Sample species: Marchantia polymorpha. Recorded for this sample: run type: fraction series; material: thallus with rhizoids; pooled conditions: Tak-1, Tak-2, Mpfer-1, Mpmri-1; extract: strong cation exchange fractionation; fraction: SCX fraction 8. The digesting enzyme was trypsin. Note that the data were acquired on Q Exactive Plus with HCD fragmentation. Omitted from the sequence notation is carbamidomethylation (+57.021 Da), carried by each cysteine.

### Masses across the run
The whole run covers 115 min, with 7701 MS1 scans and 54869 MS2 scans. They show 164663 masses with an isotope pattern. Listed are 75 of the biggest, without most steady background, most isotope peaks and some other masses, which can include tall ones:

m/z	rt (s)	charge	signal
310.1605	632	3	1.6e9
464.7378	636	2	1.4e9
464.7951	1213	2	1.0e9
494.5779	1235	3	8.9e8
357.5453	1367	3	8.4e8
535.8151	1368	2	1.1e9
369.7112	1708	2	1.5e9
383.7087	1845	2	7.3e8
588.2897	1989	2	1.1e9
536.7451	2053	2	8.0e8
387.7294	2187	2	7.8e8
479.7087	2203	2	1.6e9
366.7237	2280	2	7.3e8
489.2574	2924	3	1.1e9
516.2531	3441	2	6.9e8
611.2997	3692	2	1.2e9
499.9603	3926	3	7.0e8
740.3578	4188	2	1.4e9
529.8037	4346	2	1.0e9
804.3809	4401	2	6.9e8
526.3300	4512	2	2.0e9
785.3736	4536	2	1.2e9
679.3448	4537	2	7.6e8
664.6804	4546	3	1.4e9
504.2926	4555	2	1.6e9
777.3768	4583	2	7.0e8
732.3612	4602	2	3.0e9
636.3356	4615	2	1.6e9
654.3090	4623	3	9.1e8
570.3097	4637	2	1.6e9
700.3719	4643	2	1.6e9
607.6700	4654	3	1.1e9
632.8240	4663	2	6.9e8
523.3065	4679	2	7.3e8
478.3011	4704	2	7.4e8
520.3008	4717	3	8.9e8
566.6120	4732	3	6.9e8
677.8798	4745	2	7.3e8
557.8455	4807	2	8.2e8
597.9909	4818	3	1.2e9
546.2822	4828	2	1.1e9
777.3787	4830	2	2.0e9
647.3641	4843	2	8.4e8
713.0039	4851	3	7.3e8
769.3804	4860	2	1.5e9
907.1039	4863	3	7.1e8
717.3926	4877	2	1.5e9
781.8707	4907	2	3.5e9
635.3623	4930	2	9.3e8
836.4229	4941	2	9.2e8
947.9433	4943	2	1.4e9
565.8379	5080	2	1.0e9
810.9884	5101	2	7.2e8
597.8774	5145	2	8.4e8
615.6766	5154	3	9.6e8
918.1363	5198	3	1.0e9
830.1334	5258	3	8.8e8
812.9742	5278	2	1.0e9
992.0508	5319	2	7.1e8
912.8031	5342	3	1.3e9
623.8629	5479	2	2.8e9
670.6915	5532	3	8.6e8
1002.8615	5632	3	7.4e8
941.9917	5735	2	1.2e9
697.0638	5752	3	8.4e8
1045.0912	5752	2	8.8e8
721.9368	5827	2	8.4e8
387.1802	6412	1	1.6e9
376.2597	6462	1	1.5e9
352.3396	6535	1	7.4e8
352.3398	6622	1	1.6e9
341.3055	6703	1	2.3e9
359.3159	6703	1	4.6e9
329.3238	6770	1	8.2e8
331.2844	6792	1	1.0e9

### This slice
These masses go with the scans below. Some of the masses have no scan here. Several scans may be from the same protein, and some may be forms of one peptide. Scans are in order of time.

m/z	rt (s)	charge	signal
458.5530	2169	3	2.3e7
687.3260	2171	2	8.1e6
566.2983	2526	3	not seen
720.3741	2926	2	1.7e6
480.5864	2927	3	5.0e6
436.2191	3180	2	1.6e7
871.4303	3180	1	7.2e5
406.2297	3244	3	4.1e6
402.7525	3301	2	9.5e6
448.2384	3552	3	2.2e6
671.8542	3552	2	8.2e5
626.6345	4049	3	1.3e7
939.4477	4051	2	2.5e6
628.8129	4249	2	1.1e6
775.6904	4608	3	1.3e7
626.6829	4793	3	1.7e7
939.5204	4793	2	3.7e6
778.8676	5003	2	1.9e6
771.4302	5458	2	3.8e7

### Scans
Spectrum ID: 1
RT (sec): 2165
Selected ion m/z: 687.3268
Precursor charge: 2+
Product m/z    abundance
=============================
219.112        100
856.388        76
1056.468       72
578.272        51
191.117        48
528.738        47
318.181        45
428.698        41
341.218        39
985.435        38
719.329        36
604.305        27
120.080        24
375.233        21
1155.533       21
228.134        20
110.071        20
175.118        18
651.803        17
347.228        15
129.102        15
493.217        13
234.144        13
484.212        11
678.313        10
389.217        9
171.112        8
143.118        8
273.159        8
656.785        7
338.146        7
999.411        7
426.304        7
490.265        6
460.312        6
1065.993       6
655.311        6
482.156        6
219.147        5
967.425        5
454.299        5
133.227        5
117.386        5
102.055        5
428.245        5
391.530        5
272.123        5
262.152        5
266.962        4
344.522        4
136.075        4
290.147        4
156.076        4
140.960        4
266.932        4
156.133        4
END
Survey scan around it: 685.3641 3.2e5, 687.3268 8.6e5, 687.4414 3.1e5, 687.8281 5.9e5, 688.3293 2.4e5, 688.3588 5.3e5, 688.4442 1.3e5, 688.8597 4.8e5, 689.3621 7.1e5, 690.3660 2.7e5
Likeliest peptide: AFVAEHDNDLSR (almost certain, 99%)
Protein: Uncharacterized protein (AXG93_412s1210, A0A176VPJ4)
Marked peaks: 102.06 [Imm-E], 110.07 [Imm-H], 120.08 [Imm-F], 143.12 [int(VA-28)], 171.11 [int(VA)], 175.12 [y1], 191.12 [a2], 219.11 [b2], 262.15 [y2], 318.18 [b3], 338.15 [int(AEH)], 375.23 [y3], 389.22 [b4], 428.70 [y7(2+)], 484.21 [y8-18(2+)], 490.27 [y4], 493.22 [y8(2+)], 528.74 [y9(2+)], 578.27 [y10(2+)], 604.31 [y5], 651.80 [y11(2+)], 655.31 [b6], 678.31 [precursor-18(2+)], 719.33 [y6], 856.39 [y7], 967.43 [y8-18], 985.44 [y8], 999.41 [b9], 1056.47 [y9], 1155.53 [y10]

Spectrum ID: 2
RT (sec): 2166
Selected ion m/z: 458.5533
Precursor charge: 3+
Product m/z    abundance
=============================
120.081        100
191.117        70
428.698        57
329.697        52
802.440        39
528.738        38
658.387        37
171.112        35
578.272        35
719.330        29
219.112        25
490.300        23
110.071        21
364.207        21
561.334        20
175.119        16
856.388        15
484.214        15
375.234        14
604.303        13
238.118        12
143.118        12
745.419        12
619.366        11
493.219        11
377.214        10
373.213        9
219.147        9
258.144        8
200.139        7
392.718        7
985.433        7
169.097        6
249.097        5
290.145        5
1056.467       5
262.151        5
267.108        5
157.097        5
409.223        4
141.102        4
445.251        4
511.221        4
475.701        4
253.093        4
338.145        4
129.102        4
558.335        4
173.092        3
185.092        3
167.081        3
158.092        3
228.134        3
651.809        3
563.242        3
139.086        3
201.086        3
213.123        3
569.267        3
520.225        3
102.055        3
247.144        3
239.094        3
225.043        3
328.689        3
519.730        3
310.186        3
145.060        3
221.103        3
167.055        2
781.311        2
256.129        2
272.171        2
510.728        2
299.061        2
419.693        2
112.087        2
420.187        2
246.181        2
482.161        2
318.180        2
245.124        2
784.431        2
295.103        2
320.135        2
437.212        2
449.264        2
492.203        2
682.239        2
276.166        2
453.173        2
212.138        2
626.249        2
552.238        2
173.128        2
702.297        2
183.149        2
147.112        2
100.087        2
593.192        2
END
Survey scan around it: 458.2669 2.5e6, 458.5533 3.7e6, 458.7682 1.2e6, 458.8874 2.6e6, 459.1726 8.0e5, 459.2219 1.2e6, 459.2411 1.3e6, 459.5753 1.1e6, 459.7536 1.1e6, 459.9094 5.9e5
The same neutral mass as scan 1, in a different charge state and at about the same time. Recurring here: scan 1's y7, y7(2+), y8, y8(2+), y9, y9(2+), y10(2+) and y11(2+).
Likeliest peptide: AFVAEHDNDLSR (almost certain, 99%)
Protein: Uncharacterized protein (AXG93_412s1210, A0A176VPJ4)
Marked peaks: 102.06 [Imm-E], 110.07 [Imm-H], 112.09 [Imm-R-17], 120.08 [Imm-F], 143.12 [int(VA-28)], 158.09 [y1-17], 171.11 [int(VA)], 173.09 [int(AE-28)], 175.12 [y1], 191.12 [a2], 201.09 [int(AE)], 219.11 [b2], 219.15 [int(FV-28)], 245.12 [y2-17], 247.14 [int(FV)], 249.10 [int(EH-18)], 253.09 [int(HD)], 262.15 [y2], 267.11 [int(EH)], 318.18 [b3], 320.14 [int(AEH-18)], 338.15 [int(AEH)], 375.23 [y3], 419.69 [y7-18(2+)], 420.19 [y7-17(2+)], 428.70 [y7(2+)], 437.21 [int(VAEH)], 453.17 [int(AEHD)], 482.16 [int(HDND)], 484.21 [y8-18(2+)], 493.22 [y8(2+)], 519.73 [y9-18(2+)], 520.23 [y9-17(2+)], 528.74 [y9(2+)], 569.27 [y10-18(2+)], 578.27 [y10(2+)], 604.30 [y5], 651.81 [y11(2+)], 702.30 [y6-17], 719.33 [y6], 856.39 [y7], 985.43 [y8], 1056.47 [y9]

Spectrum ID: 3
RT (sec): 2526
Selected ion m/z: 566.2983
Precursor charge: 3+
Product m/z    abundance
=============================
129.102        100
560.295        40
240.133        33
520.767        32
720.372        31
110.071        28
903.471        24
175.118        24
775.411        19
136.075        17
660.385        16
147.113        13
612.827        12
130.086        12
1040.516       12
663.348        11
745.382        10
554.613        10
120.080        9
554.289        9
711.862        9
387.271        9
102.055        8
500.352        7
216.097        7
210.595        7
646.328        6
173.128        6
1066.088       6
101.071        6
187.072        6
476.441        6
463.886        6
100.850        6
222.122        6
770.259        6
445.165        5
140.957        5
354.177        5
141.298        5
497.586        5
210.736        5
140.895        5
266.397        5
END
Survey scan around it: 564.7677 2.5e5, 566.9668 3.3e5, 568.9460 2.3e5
Likeliest peptide: EKNTALHQDCLLVR (almost certain, 99%)
Protein: Uncharacterized protein (AXG93_412s1210, A0A176VPJ4)
Marked peaks: 101.07 [Imm-Q], 102.06 [a1], 110.07 [Imm-H], 175.12 [y1], 216.10 [int(NT)], 240.13 [b2-18], 354.18 [b3-18], 387.27 [y3], 500.35 [y4], 520.77 [y8(2+)], 560.30 [precursor-18(3+)], 612.83 [y10(2+)], 660.39 [y5], 663.35 [y11(2+)], 711.86 [y12-17(2+)], 720.37 [y12(2+)], 775.41 [y6], 903.47 [y7], 1040.52 [y8]

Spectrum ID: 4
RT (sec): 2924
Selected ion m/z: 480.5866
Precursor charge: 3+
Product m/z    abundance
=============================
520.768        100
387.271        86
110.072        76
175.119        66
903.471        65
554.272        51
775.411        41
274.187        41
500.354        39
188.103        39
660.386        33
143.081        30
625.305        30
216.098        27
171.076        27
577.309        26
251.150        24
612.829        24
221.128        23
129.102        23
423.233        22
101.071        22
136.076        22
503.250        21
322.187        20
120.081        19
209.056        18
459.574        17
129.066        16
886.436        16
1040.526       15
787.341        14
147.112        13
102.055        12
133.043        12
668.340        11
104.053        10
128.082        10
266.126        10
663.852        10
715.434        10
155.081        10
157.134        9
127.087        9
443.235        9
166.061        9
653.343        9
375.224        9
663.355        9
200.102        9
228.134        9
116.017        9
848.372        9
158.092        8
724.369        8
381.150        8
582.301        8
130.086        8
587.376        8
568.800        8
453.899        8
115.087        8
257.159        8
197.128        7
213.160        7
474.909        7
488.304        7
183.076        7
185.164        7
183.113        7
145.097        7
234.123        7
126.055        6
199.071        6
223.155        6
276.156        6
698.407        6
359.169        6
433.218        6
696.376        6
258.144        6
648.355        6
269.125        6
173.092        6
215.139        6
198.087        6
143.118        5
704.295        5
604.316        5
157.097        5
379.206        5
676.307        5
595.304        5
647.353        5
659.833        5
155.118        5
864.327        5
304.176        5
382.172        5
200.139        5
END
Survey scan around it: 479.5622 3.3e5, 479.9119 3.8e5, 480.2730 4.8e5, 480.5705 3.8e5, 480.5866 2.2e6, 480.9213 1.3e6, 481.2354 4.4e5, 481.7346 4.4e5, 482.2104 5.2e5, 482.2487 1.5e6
Compared with scan 3, this peptide measures about 257.14 Da lighter. The peaks in common include that scan's y4, y5, y6, y7, y8, y8(2+), y10(2+) and y11(2+).
Likeliest peptide: NTALHQDCLLVR (almost certain, 99%)
Protein: Uncharacterized protein (AXG93_412s1210, A0A176VPJ4)
Marked peaks: 101.07 [Imm-Q], 110.07 [Imm-H], 133.04 [Imm-C(cam)], 145.10 [int(TA-28)], 155.08 [int(TA-18)], 158.09 [y1-17], 173.09 [int(TA)], 175.12 [y1], 185.16 [int(LV-28)], 188.10 [a2], 198.09 [b2-18], 199.07 [b2-17], 213.16 [int(LV)], 216.10 [b2], 223.16 [int(LH-28)], 251.15 [int(LH)], 257.16 [y2-17], 266.13 [int(HQ)], 269.13 [b3-18], 274.19 [y2], 322.19 [int(ALH)], 379.21 [y6-18(2+)], 381.15 [int(HQD)], 382.17 [b7-17(2+)], 387.27 [y3], 423.23 [int(TALH)], 443.24 [y7-18(2+)], 474.91 [precursor-17(3+)], 500.35 [y4], 520.77 [y8(2+)], 568.80 [y9-17(2+)], 577.31 [y9(2+)], 604.32 [y10-17(2+)], 612.83 [y10(2+)], 660.39 [y5], 663.36 [y11(2+)], 663.85 [y11(2+) M+1], 775.41 [y6], 886.44 [y7-17], 903.47 [y7], 1040.53 [y8]

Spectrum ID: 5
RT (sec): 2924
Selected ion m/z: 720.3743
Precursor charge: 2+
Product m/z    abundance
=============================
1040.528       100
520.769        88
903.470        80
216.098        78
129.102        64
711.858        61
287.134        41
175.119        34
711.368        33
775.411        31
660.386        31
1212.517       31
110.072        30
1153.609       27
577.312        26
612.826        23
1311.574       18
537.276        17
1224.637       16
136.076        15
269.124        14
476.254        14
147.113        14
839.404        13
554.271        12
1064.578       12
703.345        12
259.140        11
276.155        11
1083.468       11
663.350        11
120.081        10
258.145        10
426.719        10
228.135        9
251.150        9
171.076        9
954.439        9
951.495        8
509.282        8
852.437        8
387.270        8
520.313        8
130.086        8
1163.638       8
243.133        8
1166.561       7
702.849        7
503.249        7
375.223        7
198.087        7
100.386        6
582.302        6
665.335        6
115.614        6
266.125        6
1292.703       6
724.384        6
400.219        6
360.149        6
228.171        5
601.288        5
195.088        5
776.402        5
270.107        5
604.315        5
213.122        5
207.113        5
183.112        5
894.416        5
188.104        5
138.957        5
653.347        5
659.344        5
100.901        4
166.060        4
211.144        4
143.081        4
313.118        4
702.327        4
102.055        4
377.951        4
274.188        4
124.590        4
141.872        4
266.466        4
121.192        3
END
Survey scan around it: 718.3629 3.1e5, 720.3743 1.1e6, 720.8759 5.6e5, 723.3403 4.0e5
The same neutral mass as scan 4, in a different charge state and at about the same time. The peaks in common include scan 4's y5, y6, y7, y8, y8(2+), y9(2+), y10(2+) and y11(2+).
Likeliest peptide: NTALHQDCLLVR (almost certain, 99%)
Protein: Uncharacterized protein (AXG93_412s1210, A0A176VPJ4)
Marked peaks: 110.07 [Imm-H], 175.12 [y1], 188.10 [a2], 198.09 [b2-18], 216.10 [b2], 251.15 [int(LH)], 259.14 [a3], 266.13 [int(HQ)], 269.12 [b3-18], 270.11 [b3-17], 274.19 [y2], 287.13 [b3], 387.27 [y3], 400.22 [b4], 509.28 [a5], 520.77 [y8(2+)], 537.28 [b5], 577.31 [y9(2+)], 604.32 [y10-17(2+)], 612.83 [y10(2+)], 660.39 [y5], 663.35 [y11(2+)], 665.34 [b6], 711.37 [precursor-18(2+)], 711.86 [precursor-17(2+)], 775.41 [y6], 903.47 [y7], 1040.53 [y8], 1153.61 [y9], 1166.56 [b10], 1224.64 [y10]
Another precursor seems to contribute: KVEEDGEVMTFR (2+), giving 228.17 [b2], 554.27 [y4], 653.35 [y5], 839.40 [y7], 954.44 [y8], 1083.47 [y9], 1212.52 [y10]

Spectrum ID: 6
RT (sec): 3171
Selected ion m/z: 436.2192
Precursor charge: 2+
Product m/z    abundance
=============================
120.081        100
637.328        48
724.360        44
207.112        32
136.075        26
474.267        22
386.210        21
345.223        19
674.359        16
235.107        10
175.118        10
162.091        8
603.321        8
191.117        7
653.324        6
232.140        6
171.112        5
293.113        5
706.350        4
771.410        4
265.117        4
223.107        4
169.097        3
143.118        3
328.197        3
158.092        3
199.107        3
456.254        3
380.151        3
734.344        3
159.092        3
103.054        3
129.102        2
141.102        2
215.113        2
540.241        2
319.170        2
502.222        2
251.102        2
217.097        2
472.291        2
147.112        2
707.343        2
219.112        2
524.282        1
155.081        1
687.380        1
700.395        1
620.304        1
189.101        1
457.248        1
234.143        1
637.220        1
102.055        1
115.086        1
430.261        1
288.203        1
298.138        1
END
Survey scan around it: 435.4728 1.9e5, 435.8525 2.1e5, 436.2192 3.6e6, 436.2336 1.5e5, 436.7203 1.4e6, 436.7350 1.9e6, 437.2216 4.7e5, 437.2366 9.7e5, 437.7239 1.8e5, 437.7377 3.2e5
Likeliest peptide: FSYELGR (almost certain, 99%)
Protein: Uncharacterized protein (AXG93_412s1210, A0A176VPJ4)
Marked peaks: 102.06 [Imm-E], 120.08 [Imm-F], 136.08 [Imm-Y], 143.12 [int(LG-28)], 158.09 [y1-17], 171.11 [int(LG)], 175.12 [y1], 207.11 [a2], 215.11 [y2-17], 217.10 [b2-18], 223.11 [int(SY-28)], 232.14 [y2], 235.11 [b2], 251.10 [int(SY)], 265.12 [int(YE-28)], 293.11 [int(YE)], 319.17 [y5(2+)], 328.20 [y3-17], 345.22 [y3], 456.25 [y4-18], 474.27 [y4], 620.30 [y5-17], 637.33 [y5], 706.35 [y6-18], 724.36 [y6]

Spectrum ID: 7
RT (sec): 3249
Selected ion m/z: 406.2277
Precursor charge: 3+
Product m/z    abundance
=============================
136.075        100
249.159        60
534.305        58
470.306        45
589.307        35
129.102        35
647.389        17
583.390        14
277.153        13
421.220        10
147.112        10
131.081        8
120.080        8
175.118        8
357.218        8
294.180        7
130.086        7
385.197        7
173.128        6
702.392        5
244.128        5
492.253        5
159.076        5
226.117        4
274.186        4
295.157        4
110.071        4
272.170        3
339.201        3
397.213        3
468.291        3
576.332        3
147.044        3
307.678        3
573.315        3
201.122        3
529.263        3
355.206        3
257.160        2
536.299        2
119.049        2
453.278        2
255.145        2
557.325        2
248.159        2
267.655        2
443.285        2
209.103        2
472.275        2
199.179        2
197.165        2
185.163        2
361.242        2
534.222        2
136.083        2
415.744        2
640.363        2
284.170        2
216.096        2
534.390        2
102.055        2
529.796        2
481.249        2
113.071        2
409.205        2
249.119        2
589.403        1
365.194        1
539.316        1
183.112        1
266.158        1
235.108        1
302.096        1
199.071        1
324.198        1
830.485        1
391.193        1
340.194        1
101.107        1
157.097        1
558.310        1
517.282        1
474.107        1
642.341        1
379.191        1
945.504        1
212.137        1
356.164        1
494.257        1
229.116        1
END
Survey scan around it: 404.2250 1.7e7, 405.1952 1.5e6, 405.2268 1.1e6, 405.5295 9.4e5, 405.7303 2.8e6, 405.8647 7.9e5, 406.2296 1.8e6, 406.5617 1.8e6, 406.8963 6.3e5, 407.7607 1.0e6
Likeliest peptide: ASLDKLPGYPR (almost certain, 99%)
Protein: Uncharacterized protein (AXG93_412s1210, A0A176VPJ4)
Marked peaks: 101.11 [Imm-K], 131.08 [a2], 136.08 [Imm-Y], 159.08 [b2], 175.12 [y1], 255.15 [y2-17], 272.17 [y2], 295.16 [y5(2+)], 415.74 [y7(2+)], 492.25 [y4], 529.80 [y9(2+)], 573.32 [y10(2+)], 589.31 [y5], 702.39 [y6], 830.49 [y7], 945.50 [b9]

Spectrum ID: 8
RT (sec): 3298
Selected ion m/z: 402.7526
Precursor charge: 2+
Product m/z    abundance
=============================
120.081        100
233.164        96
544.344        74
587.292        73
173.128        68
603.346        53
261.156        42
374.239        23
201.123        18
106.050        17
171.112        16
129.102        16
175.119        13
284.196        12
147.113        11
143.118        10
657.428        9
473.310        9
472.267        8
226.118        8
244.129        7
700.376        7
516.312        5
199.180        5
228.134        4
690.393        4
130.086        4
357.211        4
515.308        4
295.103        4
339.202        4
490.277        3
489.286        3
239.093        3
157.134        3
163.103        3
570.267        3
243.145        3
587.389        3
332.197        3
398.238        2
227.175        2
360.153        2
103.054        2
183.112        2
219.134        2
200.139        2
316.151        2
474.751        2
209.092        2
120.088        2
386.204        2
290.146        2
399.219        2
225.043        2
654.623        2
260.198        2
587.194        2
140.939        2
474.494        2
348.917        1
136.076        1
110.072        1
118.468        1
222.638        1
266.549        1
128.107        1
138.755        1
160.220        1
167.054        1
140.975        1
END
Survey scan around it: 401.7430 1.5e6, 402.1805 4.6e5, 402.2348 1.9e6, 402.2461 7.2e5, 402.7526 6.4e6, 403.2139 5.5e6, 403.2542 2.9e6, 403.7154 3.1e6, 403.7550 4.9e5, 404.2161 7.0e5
Likeliest peptide: FIAVLNK (almost certain, 99%)
Protein: Uncharacterized protein (AXG93_412s1210, A0A176VPJ4)
Marked peaks: 120.08 [Imm-F], 129.10 [y1-18], 130.09 [y1-17], 143.12 [int(AV-28)], 147.11 [y1], 171.11 [int(AV)], 200.14 [int(LN-28)], 228.13 [int(LN)], 233.16 [a2], 243.15 [b2-18], 244.13 [y2-17], 261.16 [b2], 284.20 [int(IAV)], 332.20 [b3], 357.21 [y3-17], 374.24 [y3], 398.24 [int(AVLN)], 473.31 [y4], 544.34 [b5], 657.43 [y6]

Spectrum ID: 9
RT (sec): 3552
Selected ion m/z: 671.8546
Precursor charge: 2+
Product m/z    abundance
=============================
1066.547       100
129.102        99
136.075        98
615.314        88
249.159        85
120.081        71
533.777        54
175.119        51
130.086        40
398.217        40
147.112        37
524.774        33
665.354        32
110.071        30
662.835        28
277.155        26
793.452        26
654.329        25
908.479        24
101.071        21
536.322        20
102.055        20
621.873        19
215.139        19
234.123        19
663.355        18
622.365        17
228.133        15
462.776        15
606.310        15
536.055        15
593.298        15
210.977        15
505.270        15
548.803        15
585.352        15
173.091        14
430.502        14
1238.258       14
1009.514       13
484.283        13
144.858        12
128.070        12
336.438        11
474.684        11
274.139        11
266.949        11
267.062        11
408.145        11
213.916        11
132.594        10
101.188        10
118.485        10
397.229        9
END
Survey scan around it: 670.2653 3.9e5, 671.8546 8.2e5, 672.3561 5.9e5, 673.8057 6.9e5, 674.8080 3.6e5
Likeliest peptide: LYGTDKEFTLR (almost certain, 99%)
Protein: Uncharacterized protein (AXG93_412s1210, A0A176VPJ4)
Marked peaks: 102.06 [Imm-E], 120.08 [Imm-F], 136.08 [Imm-Y], 175.12 [y1], 215.14 [int(TL)], 249.16 [a2], 277.16 [b2], 397.23 [y6(2+)], 505.27 [y8(2+)], 524.77 [y9-18(2+)], 533.78 [y9(2+)], 536.32 [y4], 606.31 [y10-18(2+)], 615.31 [y10(2+)], 662.84 [precursor-18(2+)], 665.35 [y5], 793.45 [y6], 908.48 [y7], 1009.51 [y8], 1066.55 [y9]

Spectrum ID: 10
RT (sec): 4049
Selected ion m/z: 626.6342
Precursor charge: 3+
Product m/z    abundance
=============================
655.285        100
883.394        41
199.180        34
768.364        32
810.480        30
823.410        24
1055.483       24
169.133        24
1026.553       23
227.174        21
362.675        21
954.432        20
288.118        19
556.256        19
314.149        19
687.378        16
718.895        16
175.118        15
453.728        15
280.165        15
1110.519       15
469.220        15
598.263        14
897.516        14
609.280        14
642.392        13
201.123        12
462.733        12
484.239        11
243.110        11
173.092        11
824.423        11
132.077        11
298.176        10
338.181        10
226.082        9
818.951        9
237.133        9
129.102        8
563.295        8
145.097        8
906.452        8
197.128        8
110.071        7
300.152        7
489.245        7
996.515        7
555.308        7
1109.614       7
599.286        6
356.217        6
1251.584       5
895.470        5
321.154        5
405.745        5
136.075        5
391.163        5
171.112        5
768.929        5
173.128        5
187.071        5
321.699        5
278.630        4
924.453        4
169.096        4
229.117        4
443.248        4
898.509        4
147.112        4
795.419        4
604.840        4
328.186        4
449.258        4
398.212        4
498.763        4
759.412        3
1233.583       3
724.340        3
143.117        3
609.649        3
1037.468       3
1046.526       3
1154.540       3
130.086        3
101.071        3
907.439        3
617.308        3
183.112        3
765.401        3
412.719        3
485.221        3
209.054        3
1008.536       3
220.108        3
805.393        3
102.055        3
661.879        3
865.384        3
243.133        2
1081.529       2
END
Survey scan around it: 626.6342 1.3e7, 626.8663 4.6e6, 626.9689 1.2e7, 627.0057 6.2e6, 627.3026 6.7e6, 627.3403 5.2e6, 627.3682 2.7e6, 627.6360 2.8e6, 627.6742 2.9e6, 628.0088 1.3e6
Likeliest peptide: VHTM(ox)AAPVTADLGEMYR (almost certain, 99%)
Protein: Uncharacterized protein (AXG93_412s1210, A0A176VPJ4)
Marked peaks: 102.06 [Imm-E], 110.07 [Imm-H], 136.08 [Imm-Y], 143.12 [int(LG-28)], 145.10 [int(TA-28)], 169.10 [int(AP)], 169.13 [int(PV-28)], 171.11 [int(LG)], 173.09 [int(TA)], 173.13 [int(VT-28)], 175.12 [y1], 183.11 [int(VT-18)], 187.07 [int(AD)], 197.13 [int(PV)], 201.12 [int(VT)], 229.12 [int(DL)], 237.13 [b2], 243.11 [b4(2+)], 278.63 [b5(2+)], 280.17 [int(PVT-18)], 288.12 [int(TAD)], 298.18 [int(PVT)], 300.15 [int(ADL)], 314.15 [b6(2+)], 321.15 [y2-17], 338.18 [b3], 362.68 [b7(2+)], 391.16 [int(TM(ox)AA)], 453.73 [b9-18(2+)], 462.73 [b9(2+)], 469.22 [y3], 484.24 [int(PVTAD)], 485.22 [b4], 489.25 [b10-18(2+)], 556.26 [b5], 563.30 [b6-64], 598.26 [y4], 609.28 [b6-18], 655.29 [y5], 724.34 [b7], 759.41 [b8-64], 768.36 [y6], 795.42 [a8], 805.39 [b8-18], 823.41 [b8], 865.38 [y7-18], 883.39 [y7], 906.45 [b9-18], 924.45 [b9], 954.43 [y8], 1037.47 [y9-18], 1046.53 [b11-64], 1055.48 [y9], 1110.52 [b11], 1154.54 [y10], 1233.58 [y11-18], 1251.58 [y11]
Another precursor seems to contribute: LIESPAPGIISR (2+), giving 227.17 [b2], 356.22 [b3], 443.25 [b4], 642.39 [y6], 810.48 [y8], 897.52 [y9], 1026.55 [y10]

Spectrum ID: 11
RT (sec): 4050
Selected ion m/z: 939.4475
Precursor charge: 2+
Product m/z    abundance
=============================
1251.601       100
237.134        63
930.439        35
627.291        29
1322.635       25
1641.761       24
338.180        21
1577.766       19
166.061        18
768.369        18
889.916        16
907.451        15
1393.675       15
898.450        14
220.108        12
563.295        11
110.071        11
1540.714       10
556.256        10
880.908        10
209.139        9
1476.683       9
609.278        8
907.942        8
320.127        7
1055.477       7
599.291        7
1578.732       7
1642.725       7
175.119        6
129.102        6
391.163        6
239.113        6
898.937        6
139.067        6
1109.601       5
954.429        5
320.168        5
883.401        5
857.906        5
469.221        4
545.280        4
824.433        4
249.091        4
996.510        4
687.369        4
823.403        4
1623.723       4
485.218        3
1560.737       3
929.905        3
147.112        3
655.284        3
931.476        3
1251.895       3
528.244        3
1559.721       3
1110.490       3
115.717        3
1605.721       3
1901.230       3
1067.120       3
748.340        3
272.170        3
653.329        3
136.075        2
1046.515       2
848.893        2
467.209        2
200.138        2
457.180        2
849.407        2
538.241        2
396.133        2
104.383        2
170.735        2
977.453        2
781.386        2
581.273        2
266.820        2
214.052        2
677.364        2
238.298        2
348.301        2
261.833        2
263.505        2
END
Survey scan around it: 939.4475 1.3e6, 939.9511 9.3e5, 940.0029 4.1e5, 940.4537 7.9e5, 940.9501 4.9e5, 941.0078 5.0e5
Same neutral mass as scan 10, in a different charge state and at about the same time. The peaks in common include that scan's y1, y3, y5, y6, y7, y8, y9 and y11.
Likeliest peptide: VHTM(ox)AAPVTADLGEMYR (almost certain, 99%)
Protein: Uncharacterized protein (AXG93_412s1210, A0A176VPJ4)
Marked peaks: 110.07 [Imm-H], 136.08 [Imm-Y], 175.12 [y1], 209.14 [a2], 237.13 [b2], 239.11 [int(HT)], 249.09 [int(TM(ox))], 320.13 [int(TM(ox)A)], 320.17 [b3-18], 338.18 [b3], 391.16 [int(TM(ox)AA)], 467.21 [b4-18], 469.22 [y3], 485.22 [b4], 528.24 [y9(2+)], 538.24 [b5-18], 556.26 [b5], 563.30 [b6-64], 599.29 [a6], 609.28 [b6-18], 627.29 [b6], 655.28 [y5], 768.37 [y6], 823.40 [b8], 880.91 [y16-18(2+)], 883.40 [y7], 889.92 [y16(2+)], 907.45 [precursor-64(2+)], 930.44 [precursor-18(2+)], 954.43 [y8], 1055.48 [y9], 1251.60 [y11], 1322.64 [y12], 1393.68 [y13], 1540.71 [b15], 1577.77 [y15-64], 1623.72 [y15-18], 1641.76 [y15]

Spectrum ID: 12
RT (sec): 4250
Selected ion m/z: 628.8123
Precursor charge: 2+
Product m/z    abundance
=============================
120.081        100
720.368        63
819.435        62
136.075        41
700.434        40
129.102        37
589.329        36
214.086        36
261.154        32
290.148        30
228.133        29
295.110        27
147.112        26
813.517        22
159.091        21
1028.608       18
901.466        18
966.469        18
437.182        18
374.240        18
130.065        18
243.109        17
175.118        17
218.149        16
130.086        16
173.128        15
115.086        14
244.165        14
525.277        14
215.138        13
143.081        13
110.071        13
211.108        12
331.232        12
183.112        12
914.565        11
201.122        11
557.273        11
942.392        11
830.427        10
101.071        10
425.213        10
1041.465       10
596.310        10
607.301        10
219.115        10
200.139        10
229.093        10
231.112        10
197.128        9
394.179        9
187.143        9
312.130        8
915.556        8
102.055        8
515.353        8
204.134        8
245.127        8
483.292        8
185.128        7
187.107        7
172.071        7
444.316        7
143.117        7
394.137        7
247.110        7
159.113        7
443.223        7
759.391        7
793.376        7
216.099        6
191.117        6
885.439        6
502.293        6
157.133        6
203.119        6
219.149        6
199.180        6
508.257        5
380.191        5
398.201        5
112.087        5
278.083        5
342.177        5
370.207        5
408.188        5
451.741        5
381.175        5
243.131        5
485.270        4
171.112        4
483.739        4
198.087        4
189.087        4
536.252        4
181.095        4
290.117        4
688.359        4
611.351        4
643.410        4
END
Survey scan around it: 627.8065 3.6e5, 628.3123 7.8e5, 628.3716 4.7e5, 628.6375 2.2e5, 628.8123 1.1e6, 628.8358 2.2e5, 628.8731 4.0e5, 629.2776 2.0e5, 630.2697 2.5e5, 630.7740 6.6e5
Likeliest peptide: AAFM(ox)VMSQLGGK with an M+1 precursor (almost certain, 99%)
Protein: Uncharacterized protein (AXG93_412s1210, A0A176VPJ4)
Marked peaks: 101.07 [Imm-Q], 115.09 [a2], 120.08 [Imm-F], 129.10 [y1-18], 130.09 [y1-17], 143.08 [b2], 147.11 [y1], 187.11 [y2-17], 204.13 [y2], 228.13 [int(LGG)], 261.15 [y3], 290.15 [b3], 374.24 [y4], 394.18 [int(FM(ox)V)], 437.18 [b4], 451.74 [y9-64(2+)], 483.74 [y9(2+)], 485.27 [y5-17], 502.29 [y5], 508.26 [a5], 525.28 [y10-64(2+)], 536.25 [b5], 557.27 [y10(2+)], 589.33 [y6], 596.31 [precursor-64(2+)], 720.37 [y7], 819.44 [y8], 966.47 [y9]

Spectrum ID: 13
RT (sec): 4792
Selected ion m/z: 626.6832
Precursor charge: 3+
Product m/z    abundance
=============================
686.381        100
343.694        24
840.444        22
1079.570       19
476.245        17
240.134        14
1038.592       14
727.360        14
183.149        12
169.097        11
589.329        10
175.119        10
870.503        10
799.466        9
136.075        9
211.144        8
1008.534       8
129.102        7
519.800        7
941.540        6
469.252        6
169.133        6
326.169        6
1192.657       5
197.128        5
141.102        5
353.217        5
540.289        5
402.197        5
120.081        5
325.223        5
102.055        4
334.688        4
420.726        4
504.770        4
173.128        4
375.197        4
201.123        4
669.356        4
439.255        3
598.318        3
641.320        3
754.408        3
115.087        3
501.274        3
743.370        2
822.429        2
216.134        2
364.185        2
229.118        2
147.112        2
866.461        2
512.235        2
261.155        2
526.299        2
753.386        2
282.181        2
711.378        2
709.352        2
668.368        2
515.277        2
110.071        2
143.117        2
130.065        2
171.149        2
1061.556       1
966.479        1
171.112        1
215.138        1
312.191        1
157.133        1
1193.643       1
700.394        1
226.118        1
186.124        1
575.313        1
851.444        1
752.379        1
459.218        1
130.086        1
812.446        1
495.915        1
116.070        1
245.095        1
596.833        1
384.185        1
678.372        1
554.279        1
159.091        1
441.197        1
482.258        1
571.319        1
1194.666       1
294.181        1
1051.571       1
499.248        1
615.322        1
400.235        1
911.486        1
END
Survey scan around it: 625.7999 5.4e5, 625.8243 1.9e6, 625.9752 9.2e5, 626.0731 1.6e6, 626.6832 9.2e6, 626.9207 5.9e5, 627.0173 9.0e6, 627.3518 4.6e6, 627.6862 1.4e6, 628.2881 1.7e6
Likeliest peptide: SKADPVELPAALPLTAER (almost certain, 99%)
Protein: Uncharacterized protein (AXG93_412s1210, A0A176VPJ4)
Marked peaks: 102.06 [Imm-E], 141.10 [int(PA-28)], 169.10 [int(PA)], 169.13 [int(PV-28)], 175.12 [y1], 183.15 [int(LP-28)], 197.13 [int(PV)], 201.12 [int(VE-28)], 211.14 [int(LP)], 215.14 [int(LT)], 216.13 [b2], 229.12 [int(VE)], 240.13 [int(PAA)], 282.18 [int(LPA)], 294.18 [int(PLT-18)], 312.19 [int(PLT)], 326.17 [int(PVE)], 334.69 [y6-18(2+)], 343.69 [y6(2+)], 353.22 [int(LPAA)], 364.19 [b7(2+)], 375.20 [y3], 384.19 [b4-18], 400.24 [y7(2+)], 402.20 [b4], 420.73 [b8(2+)], 439.26 [int(PVEL)], 441.20 [int(DPVE)], 459.22 [y4-17], 469.25 [b9(2+)], 476.25 [y4], 499.25 [b5], 504.77 [b10(2+)], 519.80 [y10(2+)], 540.29 [b11(2+)], 571.32 [y5-18], 589.33 [y5], 596.83 [b12(2+)], 598.32 [b6], 668.37 [y6-18], 669.36 [y6-17], 686.38 [y6], 709.35 [b7-18], 727.36 [b7], 799.47 [y7], 812.45 [a8], 822.43 [b8-18], 840.44 [b8], 870.50 [y8], 941.54 [y9], 1008.53 [b10], 1038.59 [y10], 1051.57 [a11], 1061.56 [b11-18], 1079.57 [b11], 1192.66 [b12]

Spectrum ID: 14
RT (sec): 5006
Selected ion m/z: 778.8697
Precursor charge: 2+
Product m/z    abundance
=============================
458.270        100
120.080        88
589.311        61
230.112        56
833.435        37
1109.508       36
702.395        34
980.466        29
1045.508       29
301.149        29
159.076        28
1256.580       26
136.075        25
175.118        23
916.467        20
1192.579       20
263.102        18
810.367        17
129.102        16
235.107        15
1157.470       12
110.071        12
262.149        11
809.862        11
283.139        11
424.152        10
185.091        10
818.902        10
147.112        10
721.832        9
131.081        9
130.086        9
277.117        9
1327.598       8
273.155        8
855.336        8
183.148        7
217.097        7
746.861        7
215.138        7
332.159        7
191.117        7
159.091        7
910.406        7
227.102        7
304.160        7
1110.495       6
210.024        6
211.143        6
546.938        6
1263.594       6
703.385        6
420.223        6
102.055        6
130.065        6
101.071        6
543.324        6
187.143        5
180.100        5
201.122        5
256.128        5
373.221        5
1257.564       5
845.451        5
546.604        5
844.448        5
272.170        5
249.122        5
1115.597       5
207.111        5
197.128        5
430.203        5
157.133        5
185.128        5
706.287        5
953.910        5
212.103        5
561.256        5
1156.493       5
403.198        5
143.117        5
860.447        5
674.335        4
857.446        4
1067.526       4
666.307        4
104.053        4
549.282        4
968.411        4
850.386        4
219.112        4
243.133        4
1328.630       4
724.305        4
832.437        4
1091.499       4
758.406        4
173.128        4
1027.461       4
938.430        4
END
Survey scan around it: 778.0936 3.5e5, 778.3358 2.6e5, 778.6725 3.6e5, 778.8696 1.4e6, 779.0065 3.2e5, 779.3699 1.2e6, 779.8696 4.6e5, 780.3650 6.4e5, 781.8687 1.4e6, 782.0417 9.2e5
Likeliest peptide: SAAAFEM(ox)MIMPVSR (almost certain, 99%)
Protein: Uncharacterized protein (AXG93_412s1210, A0A176VPJ4)
Marked peaks: 102.06 [Imm-E], 104.05 [Imm-M], 120.08 [Imm-F], 131.08 [a2], 159.08 [b2], 175.12 [y1], 191.12 [int(AF-28)], 197.13 [int(PV)], 212.10 [b3-18], 219.11 [int(AF)], 230.11 [b3], 249.12 [int(FE-28)], 262.15 [y2], 273.16 [a4], 277.12 [int(FE)], 283.14 [b4-18], 301.15 [b4], 424.15 [int(FEM(ox))], 430.20 [b5-18], 458.27 [y4], 589.31 [y5], 702.40 [y6], 706.29 [b7-18], 746.86 [precursor-64(2+)], 833.44 [y7], 855.34 [b8], 916.47 [y8-64], 968.41 [b9], 980.47 [y8], 1045.51 [y9-64], 1091.50 [y9-18], 1109.51 [y9], 1192.58 [y10-64], 1256.58 [y10]

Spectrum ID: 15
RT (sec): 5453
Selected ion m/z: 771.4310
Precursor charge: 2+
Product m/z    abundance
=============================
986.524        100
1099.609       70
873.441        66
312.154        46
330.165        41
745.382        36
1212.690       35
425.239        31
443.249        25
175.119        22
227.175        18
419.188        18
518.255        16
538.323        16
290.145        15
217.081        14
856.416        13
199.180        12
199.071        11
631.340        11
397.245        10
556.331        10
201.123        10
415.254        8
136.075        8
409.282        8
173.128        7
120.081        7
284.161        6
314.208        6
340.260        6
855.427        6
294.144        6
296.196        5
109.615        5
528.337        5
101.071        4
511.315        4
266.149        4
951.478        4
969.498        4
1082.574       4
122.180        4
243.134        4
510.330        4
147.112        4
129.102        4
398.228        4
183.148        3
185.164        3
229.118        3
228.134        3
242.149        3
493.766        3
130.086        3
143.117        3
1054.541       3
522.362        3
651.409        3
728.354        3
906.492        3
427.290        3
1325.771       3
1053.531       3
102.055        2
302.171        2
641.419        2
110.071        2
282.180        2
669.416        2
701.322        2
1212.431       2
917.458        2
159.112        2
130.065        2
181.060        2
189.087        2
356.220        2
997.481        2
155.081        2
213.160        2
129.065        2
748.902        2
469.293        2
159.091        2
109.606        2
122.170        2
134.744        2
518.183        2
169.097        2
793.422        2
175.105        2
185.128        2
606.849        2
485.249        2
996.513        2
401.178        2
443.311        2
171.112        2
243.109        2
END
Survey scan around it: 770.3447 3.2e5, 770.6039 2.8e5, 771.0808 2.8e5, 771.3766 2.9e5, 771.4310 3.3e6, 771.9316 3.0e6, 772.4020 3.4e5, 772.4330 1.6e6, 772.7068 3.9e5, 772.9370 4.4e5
Likeliest peptide: ESILLLQNLVEDR (almost certain, 99%)
Protein: Uncharacterized protein (AXG93_412s1210, A0A176VPJ4)
Marked peaks: 101.07 [Imm-Q], 102.06 [a1], 173.13 [int(SI-28)], 175.12 [y1], 185.16 [int(LV-28)], 189.09 [a2], 199.07 [b2-18], 199.18 [int(IL-28)], 201.12 [int(SI)], 213.16 [int(LV)], 217.08 [b2], 227.18 [int(IL)], 228.13 [int(NL)], 229.12 [int(VE)], 242.15 [int(LQ)], 243.11 [int(QN)], 290.15 [y2], 296.20 [int(SIL-18)], 302.17 [a3], 312.15 [b3-18], 314.21 [int(SIL)], 330.17 [b3], 340.26 [int(ILL)], 401.18 [y3-18], 415.25 [a4], 419.19 [y3], 425.24 [b4-18], 427.29 [int(SILL)], 443.25 [b4], 485.25 [y8-17(2+)], 493.77 [y8(2+)], 518.26 [y4], 528.34 [a5], 538.32 [b5-18], 556.33 [b5], 606.85 [y10(2+)], 631.34 [y5], 641.42 [a6], 651.41 [b6-18], 669.42 [b6], 728.35 [y6-17], 745.38 [y6], 855.43 [y7-18], 856.42 [y7-17], 873.44 [y7], 969.50 [y8-17], 986.52 [y8], 1082.57 [y9-17], 1099.61 [y9], 1212.69 [y10], 1325.77 [y11]

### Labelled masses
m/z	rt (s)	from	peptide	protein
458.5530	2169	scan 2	AFVAEHDNDLSR	Uncharacterized protein (A0A176VPJ4)
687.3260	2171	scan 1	AFVAEHDNDLSR	Uncharacterized protein (A0A176VPJ4)
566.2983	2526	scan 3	EKNTALHQDCLLVR	Uncharacterized protein (A0A176VPJ4)
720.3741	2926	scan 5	NTALHQDCLLVR	Uncharacterized protein (A0A176VPJ4)
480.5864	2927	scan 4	NTALHQDCLLVR	Uncharacterized protein (A0A176VPJ4)
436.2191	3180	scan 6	FSYELGR	Uncharacterized protein (A0A176VPJ4)
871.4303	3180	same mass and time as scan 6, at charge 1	FSYELGR	Uncharacterized protein (A0A176VPJ4)
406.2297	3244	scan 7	ASLDKLPGYPR	Uncharacterized protein (A0A176VPJ4)
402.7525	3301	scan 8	FIAVLNK	Uncharacterized protein (A0A176VPJ4)
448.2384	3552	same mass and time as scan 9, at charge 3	LYGTDKEFTLR	Uncharacterized protein (A0A176VPJ4)
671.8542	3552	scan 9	LYGTDKEFTLR	Uncharacterized protein (A0A176VPJ4)
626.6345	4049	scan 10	VHTM(ox)AAPVTADLGEMYR	Uncharacterized protein (A0A176VPJ4)
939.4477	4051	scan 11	VHTM(ox)AAPVTADLGEMYR	Uncharacterized protein (A0A176VPJ4)
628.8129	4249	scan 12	AAFM(ox)VMSQLGGK with an M+1 precursor	Uncharacterized protein (A0A176VPJ4)
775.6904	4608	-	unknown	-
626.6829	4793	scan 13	SKADPVELPAALPLTAER	Uncharacterized protein (A0A176VPJ4)
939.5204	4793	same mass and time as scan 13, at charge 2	SKADPVELPAALPLTAER	Uncharacterized protein (A0A176VPJ4)
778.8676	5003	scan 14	SAAAFEM(ox)MIMPVSR	Uncharacterized protein (A0A176VPJ4)
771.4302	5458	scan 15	ESILLLQNLVEDR	Uncharacterized protein (A0A176VPJ4)

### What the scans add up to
- Scans 1, 2, 3, 4, 5, 6, 7, 8, 9, 10, 11, 12, 13, 14 and 15: 12 peptides of Uncharacterized protein (AXG93_412s1210, A0A176VPJ4). These scans cover residues 691-701, 782-793, 818-828, 890-896, 979-995, 1086-1099, 1121-1138, 1183-1194, 1196-1202, 1205-1218 and 1225-1237 of its 1258 residues.